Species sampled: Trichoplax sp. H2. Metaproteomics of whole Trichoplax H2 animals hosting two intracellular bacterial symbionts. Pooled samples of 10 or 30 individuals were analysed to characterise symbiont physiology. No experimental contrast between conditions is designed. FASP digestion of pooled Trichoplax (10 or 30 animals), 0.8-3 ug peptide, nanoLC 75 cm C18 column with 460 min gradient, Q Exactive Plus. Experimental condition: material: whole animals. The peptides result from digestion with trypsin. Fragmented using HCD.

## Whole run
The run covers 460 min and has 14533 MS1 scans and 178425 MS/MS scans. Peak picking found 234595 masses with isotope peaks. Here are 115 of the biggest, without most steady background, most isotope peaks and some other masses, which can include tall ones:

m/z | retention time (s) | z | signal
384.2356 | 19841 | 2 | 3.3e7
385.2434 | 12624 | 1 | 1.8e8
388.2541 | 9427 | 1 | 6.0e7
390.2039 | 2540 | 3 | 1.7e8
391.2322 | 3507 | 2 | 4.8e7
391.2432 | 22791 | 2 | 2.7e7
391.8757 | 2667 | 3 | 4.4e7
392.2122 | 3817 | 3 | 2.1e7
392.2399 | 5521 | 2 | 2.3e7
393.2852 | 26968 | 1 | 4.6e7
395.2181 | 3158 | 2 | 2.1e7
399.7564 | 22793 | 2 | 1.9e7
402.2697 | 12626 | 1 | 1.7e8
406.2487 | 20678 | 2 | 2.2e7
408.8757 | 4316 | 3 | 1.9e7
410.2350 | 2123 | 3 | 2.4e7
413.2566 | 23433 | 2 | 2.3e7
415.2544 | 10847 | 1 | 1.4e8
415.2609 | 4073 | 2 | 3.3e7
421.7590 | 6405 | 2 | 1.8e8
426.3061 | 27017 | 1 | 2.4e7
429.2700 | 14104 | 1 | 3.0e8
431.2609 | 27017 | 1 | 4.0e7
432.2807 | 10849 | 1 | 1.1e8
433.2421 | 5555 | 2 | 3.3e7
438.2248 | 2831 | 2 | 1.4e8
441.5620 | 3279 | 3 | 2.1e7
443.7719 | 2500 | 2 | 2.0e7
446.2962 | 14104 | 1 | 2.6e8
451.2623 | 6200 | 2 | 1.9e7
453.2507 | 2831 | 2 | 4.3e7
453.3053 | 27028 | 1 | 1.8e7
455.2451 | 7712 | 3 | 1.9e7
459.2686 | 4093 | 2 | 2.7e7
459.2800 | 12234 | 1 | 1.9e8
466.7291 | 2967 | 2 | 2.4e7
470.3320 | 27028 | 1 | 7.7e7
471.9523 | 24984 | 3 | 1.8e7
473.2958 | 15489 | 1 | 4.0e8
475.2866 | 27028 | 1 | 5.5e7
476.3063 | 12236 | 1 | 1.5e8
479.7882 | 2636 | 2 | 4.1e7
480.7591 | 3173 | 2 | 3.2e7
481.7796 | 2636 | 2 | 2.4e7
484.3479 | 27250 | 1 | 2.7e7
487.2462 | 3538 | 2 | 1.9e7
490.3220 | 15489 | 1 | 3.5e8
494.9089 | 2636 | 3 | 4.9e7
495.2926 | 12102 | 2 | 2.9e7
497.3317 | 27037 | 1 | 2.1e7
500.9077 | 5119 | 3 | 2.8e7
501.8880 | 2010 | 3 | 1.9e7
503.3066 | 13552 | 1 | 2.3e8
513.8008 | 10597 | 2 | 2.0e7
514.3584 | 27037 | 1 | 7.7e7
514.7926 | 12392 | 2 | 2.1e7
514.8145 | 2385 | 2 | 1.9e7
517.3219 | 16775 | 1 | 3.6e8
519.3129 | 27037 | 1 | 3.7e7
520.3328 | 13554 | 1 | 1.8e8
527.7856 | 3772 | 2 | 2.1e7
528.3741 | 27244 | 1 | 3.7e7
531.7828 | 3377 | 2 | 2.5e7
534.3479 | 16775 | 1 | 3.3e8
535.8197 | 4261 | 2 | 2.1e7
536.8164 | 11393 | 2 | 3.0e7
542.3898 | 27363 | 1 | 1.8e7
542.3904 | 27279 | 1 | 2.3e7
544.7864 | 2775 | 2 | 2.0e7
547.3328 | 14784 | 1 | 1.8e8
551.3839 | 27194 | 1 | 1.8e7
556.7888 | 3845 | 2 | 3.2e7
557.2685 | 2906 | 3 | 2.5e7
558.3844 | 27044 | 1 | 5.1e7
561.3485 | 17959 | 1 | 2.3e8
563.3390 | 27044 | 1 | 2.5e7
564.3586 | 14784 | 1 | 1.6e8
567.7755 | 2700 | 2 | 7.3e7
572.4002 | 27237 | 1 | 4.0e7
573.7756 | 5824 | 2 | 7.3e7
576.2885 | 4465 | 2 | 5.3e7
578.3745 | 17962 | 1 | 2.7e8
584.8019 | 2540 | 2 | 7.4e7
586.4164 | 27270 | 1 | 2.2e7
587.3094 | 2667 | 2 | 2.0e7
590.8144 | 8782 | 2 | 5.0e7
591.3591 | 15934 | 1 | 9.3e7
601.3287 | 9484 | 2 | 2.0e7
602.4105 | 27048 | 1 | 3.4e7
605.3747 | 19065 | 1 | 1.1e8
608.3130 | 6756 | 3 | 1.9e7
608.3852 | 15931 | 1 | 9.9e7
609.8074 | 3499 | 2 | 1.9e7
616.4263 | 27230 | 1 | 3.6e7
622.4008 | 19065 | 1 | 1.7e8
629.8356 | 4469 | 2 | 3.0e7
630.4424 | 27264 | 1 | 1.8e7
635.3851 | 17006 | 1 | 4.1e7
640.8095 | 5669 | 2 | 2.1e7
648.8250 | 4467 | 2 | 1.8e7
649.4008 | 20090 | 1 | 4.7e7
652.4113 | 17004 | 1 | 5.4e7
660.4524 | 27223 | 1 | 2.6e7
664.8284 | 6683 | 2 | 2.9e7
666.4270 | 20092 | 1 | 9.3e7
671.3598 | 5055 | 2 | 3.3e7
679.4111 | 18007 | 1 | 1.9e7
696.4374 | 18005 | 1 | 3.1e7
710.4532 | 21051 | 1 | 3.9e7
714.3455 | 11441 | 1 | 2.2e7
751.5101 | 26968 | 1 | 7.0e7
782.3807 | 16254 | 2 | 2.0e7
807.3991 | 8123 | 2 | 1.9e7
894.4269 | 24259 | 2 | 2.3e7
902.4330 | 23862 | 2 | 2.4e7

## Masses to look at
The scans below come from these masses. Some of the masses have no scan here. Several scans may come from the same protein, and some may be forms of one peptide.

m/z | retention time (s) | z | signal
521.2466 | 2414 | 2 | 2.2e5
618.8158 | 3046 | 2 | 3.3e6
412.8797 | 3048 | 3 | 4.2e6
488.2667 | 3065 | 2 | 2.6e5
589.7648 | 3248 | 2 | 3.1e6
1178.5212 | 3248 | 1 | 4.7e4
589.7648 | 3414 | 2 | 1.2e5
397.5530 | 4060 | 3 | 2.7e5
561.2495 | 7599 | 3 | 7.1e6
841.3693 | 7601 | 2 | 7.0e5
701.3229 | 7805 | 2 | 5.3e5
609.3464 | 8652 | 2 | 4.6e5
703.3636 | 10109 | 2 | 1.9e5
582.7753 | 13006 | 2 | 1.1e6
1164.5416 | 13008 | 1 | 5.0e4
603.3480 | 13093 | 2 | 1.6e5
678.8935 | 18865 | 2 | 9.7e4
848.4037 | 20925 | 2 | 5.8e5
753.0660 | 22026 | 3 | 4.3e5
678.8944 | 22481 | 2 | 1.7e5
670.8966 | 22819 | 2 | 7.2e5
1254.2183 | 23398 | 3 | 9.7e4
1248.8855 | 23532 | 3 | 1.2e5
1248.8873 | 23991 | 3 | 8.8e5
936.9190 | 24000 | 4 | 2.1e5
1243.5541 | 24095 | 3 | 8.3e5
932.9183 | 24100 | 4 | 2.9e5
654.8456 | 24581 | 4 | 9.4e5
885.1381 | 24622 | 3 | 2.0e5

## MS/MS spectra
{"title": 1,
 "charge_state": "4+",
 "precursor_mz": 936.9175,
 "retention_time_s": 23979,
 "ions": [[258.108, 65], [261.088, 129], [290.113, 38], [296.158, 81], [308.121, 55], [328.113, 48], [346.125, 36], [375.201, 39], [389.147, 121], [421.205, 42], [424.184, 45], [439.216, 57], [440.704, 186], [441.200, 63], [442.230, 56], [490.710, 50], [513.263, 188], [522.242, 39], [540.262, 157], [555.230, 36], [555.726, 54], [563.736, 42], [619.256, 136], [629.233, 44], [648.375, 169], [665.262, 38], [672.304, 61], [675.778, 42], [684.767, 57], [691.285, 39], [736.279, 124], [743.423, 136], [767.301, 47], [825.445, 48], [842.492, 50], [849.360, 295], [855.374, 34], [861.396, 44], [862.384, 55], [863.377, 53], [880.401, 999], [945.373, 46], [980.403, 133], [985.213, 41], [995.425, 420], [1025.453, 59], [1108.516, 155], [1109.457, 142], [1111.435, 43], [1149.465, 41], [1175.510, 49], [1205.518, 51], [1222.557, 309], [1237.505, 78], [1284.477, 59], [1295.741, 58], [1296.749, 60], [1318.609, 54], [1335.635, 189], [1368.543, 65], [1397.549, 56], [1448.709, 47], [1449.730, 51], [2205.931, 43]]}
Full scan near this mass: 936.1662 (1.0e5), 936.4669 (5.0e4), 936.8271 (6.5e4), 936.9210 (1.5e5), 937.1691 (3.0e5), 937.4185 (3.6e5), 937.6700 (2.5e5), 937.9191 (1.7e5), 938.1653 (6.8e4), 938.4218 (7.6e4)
Plausible peptides:
1) M(ox)KEESDIMEQMYGSYIDETILNLDPNETYEK, probability 90%
Source protein: MAGUK p55 subfamily member 2 (TRIADDRAFT_63748, B3RRY4, Trichoplax adhaerens)
Peak labels: 880.401 y_7+ | 995.425 y_8+ | 1222.557 y_10+ | 849.360 b_7+ | 1335.635 y_11+ | 440.704 y_7++ | 540.262 y_4+ | 1108.516 y_9+ | 1109.457 b_9+ | 619.256 b_10++ | 980.403 b_8+ | 261.088 internal ME | 736.279 b_6+ | 389.147 internal MEQ | 1237.505 b_10+ | 258.108 internal EQ | 1368.543 b_11+ | 439.216 y_3+ | 684.767 b_11++ | 862.384 y_7-H2O+ | 308.121 internal YGS | 1318.609 y_22++ | 863.377 y_7-NH3+ | 1205.518 b_20++ | 490.710 b_8++ | 328.113 internal EES-H2O | 1448.709 y_12+ | 421.205 y_3-H2O+ | 675.778 b_11-H2O++ | 290.113 internal YGS-H2O | 346.125 internal EES | 555.230 b_9++

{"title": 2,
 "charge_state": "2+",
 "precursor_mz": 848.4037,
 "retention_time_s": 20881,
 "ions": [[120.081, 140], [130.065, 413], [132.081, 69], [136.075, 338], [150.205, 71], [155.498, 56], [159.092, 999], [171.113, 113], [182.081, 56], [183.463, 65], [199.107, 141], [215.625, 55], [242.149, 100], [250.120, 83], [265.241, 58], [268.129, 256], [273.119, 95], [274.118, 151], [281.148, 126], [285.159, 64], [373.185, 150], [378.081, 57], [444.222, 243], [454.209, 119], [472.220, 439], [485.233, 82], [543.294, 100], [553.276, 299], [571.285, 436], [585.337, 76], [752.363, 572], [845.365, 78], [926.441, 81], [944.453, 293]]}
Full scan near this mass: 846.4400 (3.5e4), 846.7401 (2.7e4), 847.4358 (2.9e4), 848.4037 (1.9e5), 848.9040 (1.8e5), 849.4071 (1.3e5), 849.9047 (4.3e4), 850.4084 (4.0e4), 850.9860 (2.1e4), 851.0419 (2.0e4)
Plausible peptides:
1) LQNESSWVPTSWVY, probability 90%
Source protein: MAGUK p55 subfamily member 2 (TRIADDRAFT_63748, B3RRY4, Trichoplax adhaerens)
Peak labels: 159.092 imm(W) | 752.363 y_6+ | 472.220 internal PTSW | 571.285 internal PTSWV | 136.075 imm(Y) | 944.453 b_8+ | 274.118 internal SW | 373.185 internal SWV | 199.107 internal PT | 281.148 y_2+ | 171.113 internal PT-CO | 242.149 b_2+ | 485.233 b_4+ | 926.441 b_8-H2O+ | 845.365 b_7+ | 182.081 y_1+

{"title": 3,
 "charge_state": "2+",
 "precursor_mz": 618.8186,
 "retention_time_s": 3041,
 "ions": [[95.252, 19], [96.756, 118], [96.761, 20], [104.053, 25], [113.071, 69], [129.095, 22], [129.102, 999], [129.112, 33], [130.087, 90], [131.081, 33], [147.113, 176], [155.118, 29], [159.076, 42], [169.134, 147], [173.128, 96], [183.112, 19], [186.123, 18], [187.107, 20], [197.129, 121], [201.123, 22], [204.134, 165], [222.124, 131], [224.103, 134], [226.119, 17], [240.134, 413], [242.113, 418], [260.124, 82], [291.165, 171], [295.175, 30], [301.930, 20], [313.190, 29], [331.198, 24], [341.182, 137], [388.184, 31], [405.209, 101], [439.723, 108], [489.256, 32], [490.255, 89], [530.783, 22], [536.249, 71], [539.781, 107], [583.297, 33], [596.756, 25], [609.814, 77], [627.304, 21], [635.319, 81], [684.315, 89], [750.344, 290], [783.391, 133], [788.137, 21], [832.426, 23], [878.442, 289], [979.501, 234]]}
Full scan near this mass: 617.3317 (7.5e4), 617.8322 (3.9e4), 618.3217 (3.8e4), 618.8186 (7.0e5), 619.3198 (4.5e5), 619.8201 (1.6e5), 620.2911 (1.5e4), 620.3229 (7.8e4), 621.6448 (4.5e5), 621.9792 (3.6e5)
Plausible peptides:
1) ASTVKDVMNSGK, probability 99%
Source protein: MAGUK p55 subfamily member 2 (TRIADDRAFT_63748, B3RRY4, Trichoplax adhaerens)
Peak labels: 129.102 y_1-H2O+ | 242.113 b_3-H2O+ | 750.344 y_7+ | 878.442 y_8+ | 147.113 y_1+ | 291.165 y_3+ | 204.134 y_2+ | 341.182 b_4-H2O+ | 439.723 y_8++ | 539.781 y_10++ | 405.209 y_4+ | 173.128 internal TV-CO | 130.087 y_1-NH3+ | 260.124 b_3+ | 635.319 y_6+ | 609.814 precursor-H2O++ | 536.249 y_5+ | 159.076 b_2+ | 131.081 a_2+ | 583.297 y_11++ | 489.256 y_9++ | 388.184 y_4-NH3+ | 104.053 imm(M) | 832.426 b_8+ | 201.123 internal TV | 187.107 y_2-NH3+ | 183.112 internal TV-H2O | 186.123 y_2-H2O+

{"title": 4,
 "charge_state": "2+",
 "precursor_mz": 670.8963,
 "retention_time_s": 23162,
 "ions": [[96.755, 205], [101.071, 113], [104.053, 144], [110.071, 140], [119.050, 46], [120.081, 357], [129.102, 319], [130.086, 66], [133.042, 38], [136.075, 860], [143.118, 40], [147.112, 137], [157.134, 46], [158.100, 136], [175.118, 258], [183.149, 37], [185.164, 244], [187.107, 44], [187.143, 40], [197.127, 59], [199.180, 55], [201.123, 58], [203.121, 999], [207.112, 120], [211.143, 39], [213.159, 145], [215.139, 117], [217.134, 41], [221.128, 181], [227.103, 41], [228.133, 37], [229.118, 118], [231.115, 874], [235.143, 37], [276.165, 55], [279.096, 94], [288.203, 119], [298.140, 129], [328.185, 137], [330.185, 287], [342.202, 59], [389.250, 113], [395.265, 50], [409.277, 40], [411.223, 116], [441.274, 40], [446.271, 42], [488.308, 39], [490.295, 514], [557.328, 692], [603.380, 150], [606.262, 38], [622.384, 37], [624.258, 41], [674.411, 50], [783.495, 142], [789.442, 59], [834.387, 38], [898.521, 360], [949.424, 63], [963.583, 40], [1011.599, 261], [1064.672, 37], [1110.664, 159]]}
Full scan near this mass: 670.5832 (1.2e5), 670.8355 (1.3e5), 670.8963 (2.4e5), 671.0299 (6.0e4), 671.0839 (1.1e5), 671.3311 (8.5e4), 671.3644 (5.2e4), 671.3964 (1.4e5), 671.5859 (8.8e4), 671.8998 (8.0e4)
Plausible peptides:
1) MVVLDLIPEAIK, probability 99%
Source protein: MAGUK p55 subfamily member 2 (TRIADDRAFT_63748, B3RRY4, Trichoplax adhaerens)
Peak labels: 203.121 a_2+ | 231.115 b_2+ | 557.328 y_5+ | 898.521 y_8+ | 129.102 y_1-H2O+ | 330.185 b_3+ | 1011.599 y_9+ | 185.164 internal VL-CO | 1110.664 y_10+ | 213.159 internal VL | 104.053 imm(M) | 783.495 y_7+ | 147.112 y_1+ | 328.185 internal VLD | 298.140 internal PEA | 229.118 internal LD | 411.223 internal IPEA | 130.086 y_1-NH3+ | 342.202 internal LDL | 201.123 internal LD-CO | 227.103 internal PE | 211.143 internal IP | 183.149 internal IP-CO

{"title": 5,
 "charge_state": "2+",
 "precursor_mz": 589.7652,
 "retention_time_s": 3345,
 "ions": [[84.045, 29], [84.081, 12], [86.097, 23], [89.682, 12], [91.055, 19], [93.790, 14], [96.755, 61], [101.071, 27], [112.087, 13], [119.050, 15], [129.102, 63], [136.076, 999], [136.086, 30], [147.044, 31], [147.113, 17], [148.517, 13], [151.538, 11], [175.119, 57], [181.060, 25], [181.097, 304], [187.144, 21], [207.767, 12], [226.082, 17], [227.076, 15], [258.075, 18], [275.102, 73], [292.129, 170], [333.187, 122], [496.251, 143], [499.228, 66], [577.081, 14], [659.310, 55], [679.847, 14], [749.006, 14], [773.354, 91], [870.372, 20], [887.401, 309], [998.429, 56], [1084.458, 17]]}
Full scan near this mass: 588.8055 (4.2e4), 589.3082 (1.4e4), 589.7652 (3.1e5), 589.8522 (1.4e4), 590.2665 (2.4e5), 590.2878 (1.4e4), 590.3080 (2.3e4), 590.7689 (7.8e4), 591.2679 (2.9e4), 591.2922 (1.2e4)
Plausible peptides:
1) YQNNYYGTR, probability 99%
Source protein: MAGUK p55 subfamily member 2 (TRIADDRAFT_63748, B3RRY4, Trichoplax adhaerens)
Peak labels: 136.076 imm(Y) | 887.401 y_7+ | 292.129 b_2+ | 496.251 y_4+ | 333.187 y_3+ | 773.354 y_6+ | 275.102 b_2-NH3+ | 499.228 y_8-H2O++ | 175.119 y_1+ | 998.429 y_8-NH3+ | 659.310 y_5+ | 84.045 imm(Q-NH3) | 101.071 imm(Q) | 870.372 y_7-NH3+ | 112.087 imm(R-NH3)

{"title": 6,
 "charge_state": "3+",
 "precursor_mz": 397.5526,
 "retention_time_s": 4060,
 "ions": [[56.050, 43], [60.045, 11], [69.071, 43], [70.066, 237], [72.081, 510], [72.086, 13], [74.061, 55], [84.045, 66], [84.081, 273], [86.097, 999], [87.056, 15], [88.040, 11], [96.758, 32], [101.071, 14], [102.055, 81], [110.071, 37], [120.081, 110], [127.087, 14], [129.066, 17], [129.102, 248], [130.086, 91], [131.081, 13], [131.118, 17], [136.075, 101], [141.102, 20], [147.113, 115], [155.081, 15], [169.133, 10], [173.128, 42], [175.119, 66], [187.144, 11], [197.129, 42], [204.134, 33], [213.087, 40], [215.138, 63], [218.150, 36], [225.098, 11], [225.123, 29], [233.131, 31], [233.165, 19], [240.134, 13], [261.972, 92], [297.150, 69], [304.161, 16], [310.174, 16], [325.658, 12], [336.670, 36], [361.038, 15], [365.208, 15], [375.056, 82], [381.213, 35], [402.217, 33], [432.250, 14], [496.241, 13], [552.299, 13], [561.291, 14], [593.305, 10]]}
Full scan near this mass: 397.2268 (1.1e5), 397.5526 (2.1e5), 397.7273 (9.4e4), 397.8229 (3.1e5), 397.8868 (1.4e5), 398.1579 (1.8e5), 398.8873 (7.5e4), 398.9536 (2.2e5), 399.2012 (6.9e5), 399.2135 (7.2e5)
Plausible peptides:
1) IKELGGPDYAK, probability 75%
2) none of these, probability 25%
Source protein: Pre-mRNA-splicing factor ISY1 homolog (TRIADDRAFT_23391, B3RV12, Trichoplax adhaerens), if the peptide is right
Peak labels: 86.097 imm(L/I) | 84.081 imm(K-NH3) | 129.102 y_1-H2O+ | 70.066 imm(P) | 147.113 y_1+ | 136.075 imm(Y) | 130.086 y_1-NH3+ | 102.055 imm(E) | 297.150 y_5++ | 84.045 imm(E-H2O) | 74.061 y_1++ | 213.087 internal PD | 218.150 y_2+ | 381.213 y_3+ | 155.081 internal GP | 127.087 internal GP-CO | 496.241 y_4+ | 325.658 y_6++ | 88.040 imm(D)

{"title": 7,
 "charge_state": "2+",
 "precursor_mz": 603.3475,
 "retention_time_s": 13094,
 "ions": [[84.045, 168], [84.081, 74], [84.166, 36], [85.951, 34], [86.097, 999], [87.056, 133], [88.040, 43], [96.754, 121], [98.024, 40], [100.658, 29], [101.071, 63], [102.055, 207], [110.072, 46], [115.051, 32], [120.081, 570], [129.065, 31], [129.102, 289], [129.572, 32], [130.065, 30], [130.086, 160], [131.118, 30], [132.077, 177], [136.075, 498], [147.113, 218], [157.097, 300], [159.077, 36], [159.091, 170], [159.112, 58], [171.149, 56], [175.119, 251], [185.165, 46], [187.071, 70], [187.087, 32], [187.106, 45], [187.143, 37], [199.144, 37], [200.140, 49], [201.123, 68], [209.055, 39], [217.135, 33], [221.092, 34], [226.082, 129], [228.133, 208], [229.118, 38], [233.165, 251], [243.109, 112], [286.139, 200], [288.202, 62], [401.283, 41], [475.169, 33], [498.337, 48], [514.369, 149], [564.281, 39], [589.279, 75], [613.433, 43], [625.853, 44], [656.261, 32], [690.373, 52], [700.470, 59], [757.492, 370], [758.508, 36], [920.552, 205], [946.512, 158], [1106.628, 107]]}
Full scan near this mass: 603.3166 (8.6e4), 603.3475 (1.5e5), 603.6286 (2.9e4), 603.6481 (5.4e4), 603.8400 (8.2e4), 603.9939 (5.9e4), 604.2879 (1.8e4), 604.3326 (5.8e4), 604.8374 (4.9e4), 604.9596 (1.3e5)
Plausible peptides:
1) VGEYGSVLLIR, probability 99%
Source protein: Rieske domain-containing protein (TRIADDRAFT_59728, B3S697, Trichoplax adhaerens)
Peak labels: 86.097 imm(L/I) | 136.075 imm(Y) | 757.492 y_7+ | 157.097 b_2+ | 129.102 a_2+ | 175.119 y_1+ | 102.055 imm(E) | 920.552 y_8+ | 286.139 b_3+ | 84.045 imm(E-H2O) | 514.369 y_4+ | 1106.628 y_10+ | 187.071 internal GE | 288.202 y_2+ | 700.470 y_6+ | 159.112 internal SV-CO | 187.106 internal SV | 613.433 y_5+ | 401.283 y_3+ | 159.077 internal GE-CO | 221.092 internal YG

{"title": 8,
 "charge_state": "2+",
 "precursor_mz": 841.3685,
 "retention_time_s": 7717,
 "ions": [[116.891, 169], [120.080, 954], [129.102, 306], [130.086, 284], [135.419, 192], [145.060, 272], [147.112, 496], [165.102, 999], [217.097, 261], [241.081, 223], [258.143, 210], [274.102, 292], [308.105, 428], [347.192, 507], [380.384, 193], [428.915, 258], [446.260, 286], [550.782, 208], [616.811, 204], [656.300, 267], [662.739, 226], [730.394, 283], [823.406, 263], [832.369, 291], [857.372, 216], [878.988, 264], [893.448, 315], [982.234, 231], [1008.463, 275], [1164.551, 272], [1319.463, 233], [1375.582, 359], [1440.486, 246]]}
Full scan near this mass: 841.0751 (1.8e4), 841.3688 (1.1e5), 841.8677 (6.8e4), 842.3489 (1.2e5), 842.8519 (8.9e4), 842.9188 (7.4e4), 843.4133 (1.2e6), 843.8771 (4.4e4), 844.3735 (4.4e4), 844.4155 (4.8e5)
Plausible peptides:
1) SGEEDGVDYHFVAEK, probability 99%
Source protein: MAGUK p55 subfamily member 2 (TRIADDRAFT_63748, B3RRY4, Trichoplax adhaerens)
Peak labels: 120.080 imm(F) | 347.192 y_3+ | 147.112 y_1+ | 893.448 y_7+ | 129.102 y_1-H2O+ | 274.102 b_3+ | 832.369 precursor-H2O++ | 446.260 y_4+ | 130.086 y_1-NH3+ | 730.394 y_6+ | 1008.463 y_8+ | 1164.551 y_10+ | 145.060 b_2+ | 258.143 y_2-H2O+

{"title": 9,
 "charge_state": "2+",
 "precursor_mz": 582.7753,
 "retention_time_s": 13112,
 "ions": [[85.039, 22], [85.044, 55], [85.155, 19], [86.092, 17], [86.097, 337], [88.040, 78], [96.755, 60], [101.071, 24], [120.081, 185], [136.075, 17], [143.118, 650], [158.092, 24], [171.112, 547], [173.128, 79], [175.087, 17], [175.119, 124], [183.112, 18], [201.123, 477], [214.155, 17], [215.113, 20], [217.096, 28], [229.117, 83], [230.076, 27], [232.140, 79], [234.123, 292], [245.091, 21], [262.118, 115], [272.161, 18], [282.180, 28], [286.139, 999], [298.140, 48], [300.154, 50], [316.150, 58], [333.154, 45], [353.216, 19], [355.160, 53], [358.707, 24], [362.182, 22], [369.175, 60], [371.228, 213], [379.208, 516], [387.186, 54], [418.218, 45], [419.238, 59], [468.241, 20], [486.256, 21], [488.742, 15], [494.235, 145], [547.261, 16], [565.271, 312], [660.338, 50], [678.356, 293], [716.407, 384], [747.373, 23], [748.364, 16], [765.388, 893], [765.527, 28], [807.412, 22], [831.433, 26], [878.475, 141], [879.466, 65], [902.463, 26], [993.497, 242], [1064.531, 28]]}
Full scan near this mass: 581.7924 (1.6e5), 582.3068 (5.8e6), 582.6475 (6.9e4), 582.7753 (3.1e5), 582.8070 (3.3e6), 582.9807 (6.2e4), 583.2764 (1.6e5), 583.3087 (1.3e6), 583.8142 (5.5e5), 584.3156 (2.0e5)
Plausible peptides:
1) DNQFLEWGR, probability 90%
Source protein: MAGUK p55 subfamily member 2 (TRIADDRAFT_63748, B3RRY4, Trichoplax adhaerens)
Peak labels: 86.097 imm(L/I) | 120.081 imm(F) | 175.119 y_1+ | 232.140 y_2+ | 88.040 a_1+ | 660.338 y_5+ | 418.218 y_3+ | 230.076 b_2+ | 101.071 imm(Q) | 158.092 y_1-NH3+ | 807.412 y_6+ | 468.241 y_7++ | 215.113 y_2-NH3+ | 547.261 y_4+
Probable co-eluting peptide: VADISLADFGR [z=2] - 171.112 b_2+ | 286.139 b_3+ | 379.208 y_3+ | 486.256 b_5+ | 494.235 y_4+ | 565.271 y_5+ | 678.356 y_6+ | 765.388 y_7+ | 878.475 y_8+ | 993.497 y_9+ | 1064.531 y_10+

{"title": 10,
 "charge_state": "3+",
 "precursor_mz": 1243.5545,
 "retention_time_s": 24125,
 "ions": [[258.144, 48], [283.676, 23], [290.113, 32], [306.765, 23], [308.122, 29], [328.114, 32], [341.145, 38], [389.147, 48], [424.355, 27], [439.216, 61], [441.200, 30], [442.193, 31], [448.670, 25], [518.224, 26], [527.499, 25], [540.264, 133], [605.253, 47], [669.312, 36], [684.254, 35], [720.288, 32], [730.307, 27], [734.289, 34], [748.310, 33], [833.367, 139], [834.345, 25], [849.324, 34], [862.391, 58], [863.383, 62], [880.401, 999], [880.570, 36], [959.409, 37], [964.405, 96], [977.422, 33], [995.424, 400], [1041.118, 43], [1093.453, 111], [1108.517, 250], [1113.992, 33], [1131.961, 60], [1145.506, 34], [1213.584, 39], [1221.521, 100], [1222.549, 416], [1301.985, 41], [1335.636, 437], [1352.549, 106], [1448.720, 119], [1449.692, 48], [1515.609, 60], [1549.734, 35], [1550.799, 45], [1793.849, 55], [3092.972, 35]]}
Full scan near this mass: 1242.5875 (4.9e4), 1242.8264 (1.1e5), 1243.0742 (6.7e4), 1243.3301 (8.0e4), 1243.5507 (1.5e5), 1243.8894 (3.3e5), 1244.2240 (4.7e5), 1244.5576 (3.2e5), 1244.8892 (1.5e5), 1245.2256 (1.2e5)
Against scan 1, this peptide measures about 16.00 Da lighter. The peaks in common include scan 1's y_3+, y_4+, y_7+, y_8+, y_9+, y_10+, y_11+ and y_12+. Moved by the same mass: that scan's b_6+ to 720.288, b_7+ to 833.367, b_8+ to 964.405, b_9+ to 1093.453, b_10+ to 1221.521.
Plausible peptides:
1) MKEESDIMEQMYGSYIDETILNLDPNETYEK, probability 99%
Source protein: MAGUK p55 subfamily member 2 (TRIADDRAFT_63748, B3RRY4, Trichoplax adhaerens)
Peak labels: 880.401 y_7+ | 1335.636 y_11+ | 1222.549 y_10+ | 995.424 y_8+ | 1108.517 y_9+ | 833.367 b_7+ | 540.264 y_4+ | 1448.720 y_12+ | 1093.453 b_9+ | 1352.549 b_11+ | 1221.521 b_10+ | 964.405 b_8+ | 863.383 y_7-NH3+ | 439.216 y_3+ | 1131.961 b_19-H2O++ | 1515.609 b_12+ | 862.391 y_7-H2O+ | 1793.849 y_15+ | 389.147 internal MEQ | 258.144 y_2-H2O+ | 605.253 b_5+ | 341.145 internal PNE | 959.409 b_16-H2O++ | 669.312 y_5+ | 977.422 y_8-H2O+ | 290.113 internal YGS-H2O | 720.288 b_6+ | 442.193 internal PNET | 308.122 internal YGS | 518.224 b_4+

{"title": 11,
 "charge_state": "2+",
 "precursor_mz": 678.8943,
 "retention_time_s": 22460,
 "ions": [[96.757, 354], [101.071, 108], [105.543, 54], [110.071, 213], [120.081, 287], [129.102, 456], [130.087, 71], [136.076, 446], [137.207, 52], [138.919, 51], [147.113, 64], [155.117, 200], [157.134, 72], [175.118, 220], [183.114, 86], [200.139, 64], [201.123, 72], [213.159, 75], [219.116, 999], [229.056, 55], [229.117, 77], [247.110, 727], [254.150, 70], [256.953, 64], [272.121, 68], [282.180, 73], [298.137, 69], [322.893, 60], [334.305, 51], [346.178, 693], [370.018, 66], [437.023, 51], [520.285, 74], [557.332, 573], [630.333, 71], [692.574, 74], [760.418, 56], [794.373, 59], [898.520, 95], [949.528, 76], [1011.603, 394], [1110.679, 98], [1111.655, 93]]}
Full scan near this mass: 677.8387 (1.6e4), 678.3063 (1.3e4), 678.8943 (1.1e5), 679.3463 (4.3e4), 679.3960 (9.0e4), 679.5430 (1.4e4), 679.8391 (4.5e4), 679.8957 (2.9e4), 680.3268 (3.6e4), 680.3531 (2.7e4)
Relative to scan 4, this peptide measures about 16.00 Da heavier. The peaks in common include scan 4's y_1+, y_5+, y_8+, y_9+ and y_10+. Shifted by that mass: scan 4's b_2+ to 247.110, b_3+ to 346.178.
Plausible peptides:
1) M(ox)VVLDLIPEAIK, probability 90%
Source protein: MAGUK p55 subfamily member 2 (TRIADDRAFT_63748, B3RRY4, Trichoplax adhaerens)
Peak labels: 219.116 a_2+ | 247.110 b_2+ | 346.178 b_3+ | 557.332 y_5+ | 129.102 y_1-H2O+ | 1011.603 y_9+ | 1110.679 y_10+ | 898.520 y_8+ | 183.114 b_2-CH4SO+ | 229.117 internal LD | 213.159 internal VL | 282.180 b_3-CH4SO+ | 201.123 internal LD-CO | 130.087 y_1-NH3+ | 298.137 internal PEA | 147.113 y_1+

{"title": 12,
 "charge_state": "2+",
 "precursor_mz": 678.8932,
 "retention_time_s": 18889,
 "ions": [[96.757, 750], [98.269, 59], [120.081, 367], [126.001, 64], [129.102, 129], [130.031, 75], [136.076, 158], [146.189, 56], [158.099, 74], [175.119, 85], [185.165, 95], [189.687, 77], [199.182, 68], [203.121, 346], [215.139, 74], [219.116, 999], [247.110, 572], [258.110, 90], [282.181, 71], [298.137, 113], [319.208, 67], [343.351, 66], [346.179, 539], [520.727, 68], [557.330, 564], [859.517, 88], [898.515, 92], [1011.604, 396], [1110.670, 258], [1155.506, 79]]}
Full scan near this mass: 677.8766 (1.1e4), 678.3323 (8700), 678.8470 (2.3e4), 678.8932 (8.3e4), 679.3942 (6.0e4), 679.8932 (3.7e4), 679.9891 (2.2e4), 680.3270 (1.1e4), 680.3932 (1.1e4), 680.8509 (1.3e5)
Same precursor as scan 11, but 60 min earlier. Shared peaks include that scan's b_2+, b_3+, y_5+, y_8+, y_9+ and y_10+.
Plausible peptides:
1) M(ox)VVLDLIPEAIK, probability 90%
Source protein: MAGUK p55 subfamily member 2 (TRIADDRAFT_63748, B3RRY4, Trichoplax adhaerens)
Peak labels: 219.116 a_2+ | 247.110 b_2+ | 557.330 y_5+ | 346.179 b_3+ | 1011.604 y_9+ | 1110.670 y_10+ | 129.102 y_1-H2O+ | 298.137 internal PEA | 898.515 y_8+ | 282.181 b_3-CH4SO+

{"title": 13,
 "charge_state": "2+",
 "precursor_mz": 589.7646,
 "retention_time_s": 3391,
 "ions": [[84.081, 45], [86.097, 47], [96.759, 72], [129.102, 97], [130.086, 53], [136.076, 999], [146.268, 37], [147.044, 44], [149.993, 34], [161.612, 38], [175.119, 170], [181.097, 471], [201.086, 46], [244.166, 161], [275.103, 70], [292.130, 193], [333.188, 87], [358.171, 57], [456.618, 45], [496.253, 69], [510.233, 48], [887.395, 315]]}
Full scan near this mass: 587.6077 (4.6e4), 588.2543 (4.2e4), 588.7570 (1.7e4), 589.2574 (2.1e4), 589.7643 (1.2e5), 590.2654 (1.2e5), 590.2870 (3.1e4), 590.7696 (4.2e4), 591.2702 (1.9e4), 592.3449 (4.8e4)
The same precursor as scan 5. The peaks in common include that scan's b_2+, y_1+, y_3+, y_4+ and y_7+.
Plausible peptides:
1) YQNNYYGTR, probability 99%
Source protein: MAGUK p55 subfamily member 2 (TRIADDRAFT_63748, B3RRY4, Trichoplax adhaerens)
Peak labels: 136.076 imm(Y) | 887.395 y_7+ | 292.130 b_2+ | 175.119 y_1+ | 333.188 y_3+ | 275.103 b_2-NH3+ | 496.253 y_4+

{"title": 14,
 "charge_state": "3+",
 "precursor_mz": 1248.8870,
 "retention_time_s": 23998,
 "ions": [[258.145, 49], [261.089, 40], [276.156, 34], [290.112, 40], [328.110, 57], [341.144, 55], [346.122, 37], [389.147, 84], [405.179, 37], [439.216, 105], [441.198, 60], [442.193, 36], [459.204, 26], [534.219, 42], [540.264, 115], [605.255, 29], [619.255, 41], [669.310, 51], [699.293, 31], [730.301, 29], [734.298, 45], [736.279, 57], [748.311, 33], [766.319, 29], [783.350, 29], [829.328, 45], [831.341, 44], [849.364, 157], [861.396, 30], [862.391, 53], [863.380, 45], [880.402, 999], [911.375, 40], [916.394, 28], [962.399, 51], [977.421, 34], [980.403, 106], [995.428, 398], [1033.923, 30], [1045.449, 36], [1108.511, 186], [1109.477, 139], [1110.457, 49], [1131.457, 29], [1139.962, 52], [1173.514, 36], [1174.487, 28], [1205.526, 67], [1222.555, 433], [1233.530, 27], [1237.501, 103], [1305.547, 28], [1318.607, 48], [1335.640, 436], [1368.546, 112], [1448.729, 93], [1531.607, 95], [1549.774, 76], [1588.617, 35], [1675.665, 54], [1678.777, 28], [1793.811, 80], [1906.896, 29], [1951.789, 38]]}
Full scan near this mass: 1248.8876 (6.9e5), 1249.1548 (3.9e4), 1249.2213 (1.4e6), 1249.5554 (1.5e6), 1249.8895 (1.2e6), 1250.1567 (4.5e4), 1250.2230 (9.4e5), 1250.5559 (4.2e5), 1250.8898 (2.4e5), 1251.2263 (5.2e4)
Same neutral mass as scan 1, at another charge and at about the same time. Recurring here: that scan's y_4+, y_7+, y_8+, y_9+, y_10+, y_11+, y_12+ and y_22++.
Plausible peptides:
1) M(ox)KEESDIMEQMYGSYIDETILNLDPNETYEK, probability 99%
Source protein: MAGUK p55 subfamily member 2 (TRIADDRAFT_63748, B3RRY4, Trichoplax adhaerens)
Peak labels: 880.402 y_7+ | 1335.640 y_11+ | 1222.555 y_10+ | 995.428 y_8+ | 1108.511 y_9+ | 849.364 b_7+ | 540.264 y_4+ | 1368.546 b_11+ | 980.403 b_8+ | 439.216 y_3+ | 1237.501 b_10+ | 1531.607 b_12+ | 1448.729 y_12+ | 389.147 internal MEQ | 1793.811 y_15+ | 1549.774 y_13+ | 1205.526 b_20++ | 328.110 internal EES-H2O | 736.279 b_6+ | 341.144 internal PNE | 1675.665 b_14+ | 862.391 y_7-H2O+ | 1139.962 b_19-H2O++ | 669.310 y_5+ | 962.399 b_8-H2O+ | 258.145 y_2-H2O+ | 1318.607 y_22++ | 829.328 b_14-H2O++ | 734.298 internal PNETYE | 863.380 y_7-NH3+ | 831.341 b_7-H2O+ | 534.219 b_4+ | 619.255 b_10++ | 261.089 internal ME | 1951.789 b_16+ | 346.122 internal EES | 405.179 b_3+ | 1045.449 b_9-CH4SO+ | 442.193 internal PNET | 1173.514 b_10-CH4SO+ | 1588.617 b_13+ | 977.421 y_8-H2O+ | 276.156 y_2+ | 1033.923 b_17++ | 1906.896 y_16+ | 605.255 internal PNETY | 783.350 y_6+ | 766.319 b_12++ | 459.204 internal IDET

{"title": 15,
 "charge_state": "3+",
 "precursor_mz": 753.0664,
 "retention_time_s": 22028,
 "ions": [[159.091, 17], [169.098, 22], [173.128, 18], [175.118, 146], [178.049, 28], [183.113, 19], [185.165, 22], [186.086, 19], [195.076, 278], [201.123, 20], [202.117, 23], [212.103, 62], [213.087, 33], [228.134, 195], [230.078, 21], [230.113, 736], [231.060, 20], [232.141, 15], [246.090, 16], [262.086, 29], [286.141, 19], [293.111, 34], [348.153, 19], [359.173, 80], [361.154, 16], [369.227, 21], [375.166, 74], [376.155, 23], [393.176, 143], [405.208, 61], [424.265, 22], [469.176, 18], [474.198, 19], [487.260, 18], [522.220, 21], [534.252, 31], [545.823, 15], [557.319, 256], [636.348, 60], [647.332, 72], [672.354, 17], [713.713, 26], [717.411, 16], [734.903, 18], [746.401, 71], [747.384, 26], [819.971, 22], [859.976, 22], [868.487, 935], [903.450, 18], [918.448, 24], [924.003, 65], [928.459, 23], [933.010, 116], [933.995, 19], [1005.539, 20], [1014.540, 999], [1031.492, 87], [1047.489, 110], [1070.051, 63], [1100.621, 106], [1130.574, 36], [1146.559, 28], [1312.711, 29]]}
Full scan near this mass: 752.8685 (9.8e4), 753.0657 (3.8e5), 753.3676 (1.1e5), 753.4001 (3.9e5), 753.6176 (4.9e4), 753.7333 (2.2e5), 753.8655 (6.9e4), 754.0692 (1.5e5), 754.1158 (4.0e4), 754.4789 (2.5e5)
Plausible peptides: no reliable match
Some peaks fit a peptide that may have been co-isolated: INMVEVM(ox)DPWVR [z=2] - 175.118 y_1+ | 228.134 b_2+ | 359.173 b_3+ | 557.319 y_4+ | 918.448 y_7+ | 1047.489 y_8+ | 1146.559 y_9+

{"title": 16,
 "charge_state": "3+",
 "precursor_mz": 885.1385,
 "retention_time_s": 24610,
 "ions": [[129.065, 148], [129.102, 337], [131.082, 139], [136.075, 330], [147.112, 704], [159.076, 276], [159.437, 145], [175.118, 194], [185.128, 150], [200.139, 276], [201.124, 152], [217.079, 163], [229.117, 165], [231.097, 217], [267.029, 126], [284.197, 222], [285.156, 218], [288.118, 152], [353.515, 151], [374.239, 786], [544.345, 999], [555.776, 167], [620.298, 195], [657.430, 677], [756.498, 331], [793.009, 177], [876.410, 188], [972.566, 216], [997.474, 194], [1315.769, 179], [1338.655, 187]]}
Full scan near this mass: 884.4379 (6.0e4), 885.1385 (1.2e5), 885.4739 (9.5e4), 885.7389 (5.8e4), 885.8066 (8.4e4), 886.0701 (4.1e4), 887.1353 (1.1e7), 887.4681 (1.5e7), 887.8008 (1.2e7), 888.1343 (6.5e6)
Plausible peptides:
1) SAEFFKDTAIEVLTESEVIGLNIK, probability 99%
Source protein: Rieske domain-containing protein (TRIADDRAFT_59728, B3S697, Trichoplax adhaerens)
Peak labels: 544.345 y_5+ | 374.239 y_3+ | 147.112 y_1+ | 657.430 y_6+ | 129.102 y_1-H2O+ | 756.498 y_7+ | 159.076 b_2+ | 284.197 internal IGL | 285.156 internal GLN | 231.097 internal TE | 972.566 y_9+ | 620.298 b_11++ | 1338.655 b_12+ | 555.776 b_10++ | 229.117 internal EV | 217.079 internal DT | 201.124 internal EV-CO | 288.118 b_3+ | 185.128 internal AI | 131.082 a_2+

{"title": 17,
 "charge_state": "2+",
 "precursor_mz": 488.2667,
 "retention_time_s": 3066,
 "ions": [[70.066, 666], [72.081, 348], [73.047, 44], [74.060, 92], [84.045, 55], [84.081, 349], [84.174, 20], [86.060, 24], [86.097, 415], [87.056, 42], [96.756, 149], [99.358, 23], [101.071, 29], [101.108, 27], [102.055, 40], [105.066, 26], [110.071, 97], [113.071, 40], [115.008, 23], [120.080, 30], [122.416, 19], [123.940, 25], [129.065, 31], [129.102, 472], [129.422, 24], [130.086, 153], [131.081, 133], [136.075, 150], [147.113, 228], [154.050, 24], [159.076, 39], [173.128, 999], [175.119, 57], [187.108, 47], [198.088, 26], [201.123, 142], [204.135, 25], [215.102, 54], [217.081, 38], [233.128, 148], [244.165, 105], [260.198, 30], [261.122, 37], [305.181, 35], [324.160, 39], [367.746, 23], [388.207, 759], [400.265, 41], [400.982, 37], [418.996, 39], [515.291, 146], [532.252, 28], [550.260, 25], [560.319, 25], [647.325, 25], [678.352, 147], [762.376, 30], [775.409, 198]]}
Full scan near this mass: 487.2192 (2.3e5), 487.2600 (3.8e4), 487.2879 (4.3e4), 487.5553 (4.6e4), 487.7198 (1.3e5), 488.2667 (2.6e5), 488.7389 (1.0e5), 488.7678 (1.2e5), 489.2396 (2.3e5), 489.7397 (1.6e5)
Plausible peptides:
1) SLPYDRPK, probability 99%
Source protein: Rieske domain-containing protein (TRIADDRAFT_59728, B3S697, Trichoplax adhaerens)
Peak labels: 173.128 a_2+ | 388.207 y_6++ | 70.066 imm(P) | 129.102 y_1-H2O+ | 86.097 imm(L/I) | 84.081 imm(K-NH3) | 147.113 y_1+ | 775.409 y_6+ | 130.086 y_1-NH3+ | 136.075 imm(Y) | 233.128 internal PY-CO | 678.352 y_5+ | 515.291 y_4+ | 201.123 b_2+ | 244.165 y_2+ | 400.265 y_3+ | 261.122 internal PY | 532.252 internal PYDR | 101.108 imm(K)

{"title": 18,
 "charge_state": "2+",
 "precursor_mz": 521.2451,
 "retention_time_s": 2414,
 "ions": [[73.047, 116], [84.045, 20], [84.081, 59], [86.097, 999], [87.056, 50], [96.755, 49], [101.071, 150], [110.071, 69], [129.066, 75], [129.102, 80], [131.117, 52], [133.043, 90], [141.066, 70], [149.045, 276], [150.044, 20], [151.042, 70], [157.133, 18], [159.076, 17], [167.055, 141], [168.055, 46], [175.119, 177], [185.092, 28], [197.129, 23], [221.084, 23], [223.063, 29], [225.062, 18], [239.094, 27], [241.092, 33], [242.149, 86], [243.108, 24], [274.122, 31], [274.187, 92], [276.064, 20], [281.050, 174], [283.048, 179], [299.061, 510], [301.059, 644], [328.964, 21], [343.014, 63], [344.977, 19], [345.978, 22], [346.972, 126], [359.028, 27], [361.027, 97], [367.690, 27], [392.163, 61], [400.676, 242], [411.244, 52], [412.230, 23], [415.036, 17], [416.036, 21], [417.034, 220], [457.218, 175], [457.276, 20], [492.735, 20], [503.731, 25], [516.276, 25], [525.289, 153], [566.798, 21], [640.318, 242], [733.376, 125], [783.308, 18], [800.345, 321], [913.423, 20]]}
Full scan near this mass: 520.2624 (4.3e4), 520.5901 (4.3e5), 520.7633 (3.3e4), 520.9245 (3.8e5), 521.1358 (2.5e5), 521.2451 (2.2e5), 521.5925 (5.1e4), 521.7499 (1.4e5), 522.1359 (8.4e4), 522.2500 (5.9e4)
Plausible peptides:
1) GALC(cam)DNHVR, probability 90%
Source protein: Rieske domain-containing protein (TRIADDRAFT_59728, B3S697, Trichoplax adhaerens)
Peak labels: 86.097 imm(L/I) | 800.345 y_6+ | 640.318 y_5+ | 400.676 y_6++ | 175.119 y_1+ | 457.218 y_7++ | 525.289 y_4+ | 101.071 a_2+ | 274.187 y_2+ | 133.043 imm(C(cam)) | 242.149 b_3+ | 129.066 b_2+ | 110.071 imm(H) | 392.163 y_6-NH3++ | 411.244 y_3+ | 87.056 imm(N) | 274.122 internal LC(cam) | 276.064 internal C(cam)D | 492.735 y_8++ | 913.423 y_7+

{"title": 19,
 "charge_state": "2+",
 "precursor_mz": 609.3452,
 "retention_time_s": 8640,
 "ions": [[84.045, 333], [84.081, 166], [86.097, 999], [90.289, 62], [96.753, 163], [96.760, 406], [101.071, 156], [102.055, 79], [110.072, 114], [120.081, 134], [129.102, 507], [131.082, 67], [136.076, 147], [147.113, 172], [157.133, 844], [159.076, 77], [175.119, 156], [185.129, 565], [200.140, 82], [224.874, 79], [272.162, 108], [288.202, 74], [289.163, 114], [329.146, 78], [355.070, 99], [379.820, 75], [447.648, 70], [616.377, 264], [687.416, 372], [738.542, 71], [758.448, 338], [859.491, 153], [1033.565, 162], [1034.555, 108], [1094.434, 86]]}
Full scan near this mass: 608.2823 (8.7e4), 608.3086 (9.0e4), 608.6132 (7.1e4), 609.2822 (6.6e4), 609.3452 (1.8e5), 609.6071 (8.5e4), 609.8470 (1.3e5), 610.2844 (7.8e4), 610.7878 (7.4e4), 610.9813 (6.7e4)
Plausible peptides:
1) ALSSTAASLQLR, probability 99%
Source protein: Rieske domain-containing protein (TRIADDRAFT_59728, B3S697, Trichoplax adhaerens)
Peak labels: 86.097 imm(L/I) | 157.133 a_2+ | 185.129 b_2+ | 687.416 y_6+ | 758.448 y_7+ | 84.045 imm(Q-NH3) | 616.377 y_5+ | 1033.565 y_10+ | 175.119 y_1+ | 101.071 imm(Q) | 859.491 y_8+ | 272.162 b_3+ | 159.076 internal AS | 288.202 y_2+ | 131.082 internal AS-CO

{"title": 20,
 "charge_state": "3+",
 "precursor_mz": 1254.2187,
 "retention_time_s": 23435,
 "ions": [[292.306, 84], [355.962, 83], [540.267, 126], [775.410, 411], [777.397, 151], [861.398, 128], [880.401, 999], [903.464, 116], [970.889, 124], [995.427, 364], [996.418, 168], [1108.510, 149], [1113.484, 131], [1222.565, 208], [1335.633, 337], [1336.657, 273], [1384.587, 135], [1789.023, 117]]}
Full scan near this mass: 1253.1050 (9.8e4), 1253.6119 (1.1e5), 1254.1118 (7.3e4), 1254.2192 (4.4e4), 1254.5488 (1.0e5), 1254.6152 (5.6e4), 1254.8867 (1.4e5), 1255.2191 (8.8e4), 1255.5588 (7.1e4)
Plausible peptides:
1) MKEESDIM(ox)EQM(ox)YGSYIDETILNLDPNETYEK, probability 25%
2) M(ox)KEESDIM(ox)EQMYGSYIDETILNLDPNETYEK, probability 15%
3) M(ox)KEESDIMEQM(ox)YGSYIDETILNLDPNETYEK, probability 15%
4) none of these, probability 45%
Positional isomers that this scan does not fully resolve.
Source protein: MAGUK p55 subfamily member 2 (TRIADDRAFT_63748, B3RRY4, Trichoplax adhaerens), if the peptide is right
Peak labels (first sequence): 880.401 y_7+ | 995.427 y_8+ | 1335.633 y_11+ | 1222.565 y_10+ | 1108.510 y_9+ | 540.267 y_4+

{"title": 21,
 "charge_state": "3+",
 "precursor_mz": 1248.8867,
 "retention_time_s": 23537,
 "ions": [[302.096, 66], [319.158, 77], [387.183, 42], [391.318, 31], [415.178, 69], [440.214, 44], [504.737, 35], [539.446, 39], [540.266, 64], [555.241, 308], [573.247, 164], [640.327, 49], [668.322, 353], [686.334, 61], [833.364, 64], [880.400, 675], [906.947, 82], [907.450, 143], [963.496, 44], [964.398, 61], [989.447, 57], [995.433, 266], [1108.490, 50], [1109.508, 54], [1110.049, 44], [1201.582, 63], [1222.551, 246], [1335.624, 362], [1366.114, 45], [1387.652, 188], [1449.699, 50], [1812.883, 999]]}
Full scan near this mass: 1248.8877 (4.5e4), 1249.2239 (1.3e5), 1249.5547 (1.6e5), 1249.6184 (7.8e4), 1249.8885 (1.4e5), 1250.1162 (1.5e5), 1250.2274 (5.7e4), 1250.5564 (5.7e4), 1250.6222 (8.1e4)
Same precursor as scan 14, but 8 min earlier. A modification may sit on another residue here, which would move the fragments between the two sites. The peaks in common include scan 14's y_4+, y_7+, y_8+, y_9+, y_10+ and y_11+.
Plausible peptides:
1) MKEESDIMEQM(ox)YGSYIDETILNLDPNETYEK, probability 50%
2) MKEESDIM(ox)EQMYGSYIDETILNLDPNETYEK, probability 10%
3) none of these, probability 40%
Positional isomers that this scan does not fully resolve.
Source protein: MAGUK p55 subfamily member 2 (TRIADDRAFT_63748, B3RRY4, Trichoplax adhaerens), if the peptide is right
Peak labels (first sequence): 880.400 y_7+ | 1335.624 y_11+ | 668.322 y_11++ | 995.433 y_8+ | 1222.551 y_10+ | 833.364 b_7+ | 540.266 y_4+ | 964.398 b_8+ | 1108.490 y_9+ | 440.214 internal NLDP | 387.183 internal KEE

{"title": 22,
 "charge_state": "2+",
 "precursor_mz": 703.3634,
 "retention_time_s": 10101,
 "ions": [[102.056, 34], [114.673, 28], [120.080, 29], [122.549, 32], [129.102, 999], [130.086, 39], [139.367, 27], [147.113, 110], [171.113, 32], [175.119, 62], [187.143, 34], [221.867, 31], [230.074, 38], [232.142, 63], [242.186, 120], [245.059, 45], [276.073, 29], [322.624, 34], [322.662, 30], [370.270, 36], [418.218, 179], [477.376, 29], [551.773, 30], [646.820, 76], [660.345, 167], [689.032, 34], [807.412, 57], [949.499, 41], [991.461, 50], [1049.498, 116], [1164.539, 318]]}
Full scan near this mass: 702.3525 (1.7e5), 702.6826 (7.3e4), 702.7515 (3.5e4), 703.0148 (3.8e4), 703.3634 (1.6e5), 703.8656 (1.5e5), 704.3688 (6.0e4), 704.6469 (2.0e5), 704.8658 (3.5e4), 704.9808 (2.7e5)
Relative to scan 9, the neutral mass is about 241.18 Da heavier. Recurring here: that scan's y_1+, y_2+, y_3+, y_5+ and y_6+.
Plausible peptides:
1) LKDNQFLEWGR, probability 99%
Source protein: MAGUK p55 subfamily member 2 (TRIADDRAFT_63748, B3RRY4, Trichoplax adhaerens)
Peak labels: 1164.539 y_9+ | 418.218 y_3+ | 660.345 y_5+ | 242.186 b_2+ | 646.820 y_10++ | 232.142 y_2+ | 175.119 y_1+ | 807.412 y_6+ | 102.056 imm(E) | 120.080 imm(F)

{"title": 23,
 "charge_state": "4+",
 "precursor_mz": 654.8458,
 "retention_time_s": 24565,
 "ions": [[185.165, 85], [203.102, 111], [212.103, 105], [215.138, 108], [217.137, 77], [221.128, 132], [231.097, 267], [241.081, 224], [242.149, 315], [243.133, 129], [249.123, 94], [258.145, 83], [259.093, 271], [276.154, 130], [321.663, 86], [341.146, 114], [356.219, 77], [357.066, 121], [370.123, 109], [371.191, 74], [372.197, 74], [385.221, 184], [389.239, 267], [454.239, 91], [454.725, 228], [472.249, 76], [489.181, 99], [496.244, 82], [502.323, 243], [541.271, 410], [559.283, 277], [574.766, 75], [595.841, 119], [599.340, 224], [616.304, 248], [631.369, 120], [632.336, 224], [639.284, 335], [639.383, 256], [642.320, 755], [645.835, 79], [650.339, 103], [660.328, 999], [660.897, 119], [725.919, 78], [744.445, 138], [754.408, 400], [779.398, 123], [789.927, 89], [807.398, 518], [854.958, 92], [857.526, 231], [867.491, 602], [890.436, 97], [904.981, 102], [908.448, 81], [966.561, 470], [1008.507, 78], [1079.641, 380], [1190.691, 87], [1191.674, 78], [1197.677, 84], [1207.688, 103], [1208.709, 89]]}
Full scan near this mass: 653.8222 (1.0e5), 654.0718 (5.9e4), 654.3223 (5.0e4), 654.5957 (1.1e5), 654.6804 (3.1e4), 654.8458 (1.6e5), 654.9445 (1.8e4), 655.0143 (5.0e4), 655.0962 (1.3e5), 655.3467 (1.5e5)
Plausible peptides: none found

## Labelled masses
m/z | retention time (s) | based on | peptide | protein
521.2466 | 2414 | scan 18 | GALC(cam)DNHVR | Rieske domain-containing protein (B3S697)
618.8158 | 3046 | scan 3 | ASTVKDVMNSGK | MAGUK p55 subfamily member 2 (B3RRY4)
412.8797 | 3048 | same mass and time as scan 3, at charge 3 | ASTVKDVMNSGK | MAGUK p55 subfamily member 2 (B3RRY4)
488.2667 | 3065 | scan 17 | SLPYDRPK | Rieske domain-containing protein (B3S697)
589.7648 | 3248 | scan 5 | YQNNYYGTR | MAGUK p55 subfamily member 2 (B3RRY4)
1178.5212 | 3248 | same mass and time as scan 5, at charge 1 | YQNNYYGTR | MAGUK p55 subfamily member 2 (B3RRY4)
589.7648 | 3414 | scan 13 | YQNNYYGTR | MAGUK p55 subfamily member 2 (B3RRY4)
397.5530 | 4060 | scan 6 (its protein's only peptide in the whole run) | IKELGGPDYAK (uncertain) | Pre-mRNA-splicing factor ISY1 homolog (B3RV12), if the peptide is right (rests on one peptide)
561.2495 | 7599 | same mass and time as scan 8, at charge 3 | SGEEDGVDYHFVAEK | MAGUK p55 subfamily member 2 (B3RRY4)
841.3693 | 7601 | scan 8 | SGEEDGVDYHFVAEK | MAGUK p55 subfamily member 2 (B3RRY4)
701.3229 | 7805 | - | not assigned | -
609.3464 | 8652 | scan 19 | ALSSTAASLQLR | Rieske domain-containing protein (B3S697)
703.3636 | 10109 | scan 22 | LKDNQFLEWGR | MAGUK p55 subfamily member 2 (B3RRY4)
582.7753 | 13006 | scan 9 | DNQFLEWGR | MAGUK p55 subfamily member 2 (B3RRY4)
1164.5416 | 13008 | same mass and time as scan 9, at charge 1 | DNQFLEWGR | MAGUK p55 subfamily member 2 (B3RRY4)
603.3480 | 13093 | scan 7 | VGEYGSVLLIR | Rieske domain-containing protein (B3S697)
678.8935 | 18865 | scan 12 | M(ox)VVLDLIPEAIK | MAGUK p55 subfamily member 2 (B3RRY4)
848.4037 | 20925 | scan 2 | LQNESSWVPTSWVY | MAGUK p55 subfamily member 2 (B3RRY4)
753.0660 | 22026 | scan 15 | not assigned | -
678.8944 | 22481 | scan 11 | M(ox)VVLDLIPEAIK | MAGUK p55 subfamily member 2 (B3RRY4)
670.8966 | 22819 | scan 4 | MVVLDLIPEAIK | MAGUK p55 subfamily member 2 (B3RRY4)
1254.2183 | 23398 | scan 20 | MKEESDIM(ox)EQM(ox)YGSYIDETILNLDPNETYEK (only a guess) | MAGUK p55 subfamily member 2 (B3RRY4), if the peptide is right
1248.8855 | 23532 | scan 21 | MKEESDIMEQM(ox)YGSYIDETILNLDPNETYEK (uncertain) | MAGUK p55 subfamily member 2 (B3RRY4), if the peptide is right
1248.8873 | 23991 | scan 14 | M(ox)KEESDIMEQMYGSYIDETILNLDPNETYEK | MAGUK p55 subfamily member 2 (B3RRY4)
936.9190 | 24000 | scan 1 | M(ox)KEESDIMEQMYGSYIDETILNLDPNETYEK | MAGUK p55 subfamily member 2 (B3RRY4)
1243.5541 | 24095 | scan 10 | MKEESDIMEQMYGSYIDETILNLDPNETYEK | MAGUK p55 subfamily member 2 (B3RRY4)
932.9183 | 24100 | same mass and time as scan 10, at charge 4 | MKEESDIMEQMYGSYIDETILNLDPNETYEK | MAGUK p55 subfamily member 2 (B3RRY4)
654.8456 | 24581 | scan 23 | not assigned | -
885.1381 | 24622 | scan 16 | SAEFFKDTAIEVLTESEVIGLNIK | Rieske domain-containing protein (B3S697)

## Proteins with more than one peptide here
- Scans 1, 2, 3, 4, 5, 8, 9, 10, 11, 12, 13, 14 and 22: 8 peptides of MAGUK p55 subfamily member 2 (TRIADDRAFT_63748, B3RRY4, Trichoplax adhaerens). These scans cover residues 404-418, 424-467, 506-536 and 544-557 of its 557 residues. Scans 20 and 21 may belong here too.
- Scans 7, 16, 17, 18 and 19: 5 peptides of Rieske domain-containing protein (TRIADDRAFT_59728, B3S697, Trichoplax adhaerens). These scans cover residues 6-16, 39-47, 146-153 and 157-192 of its 512 residues.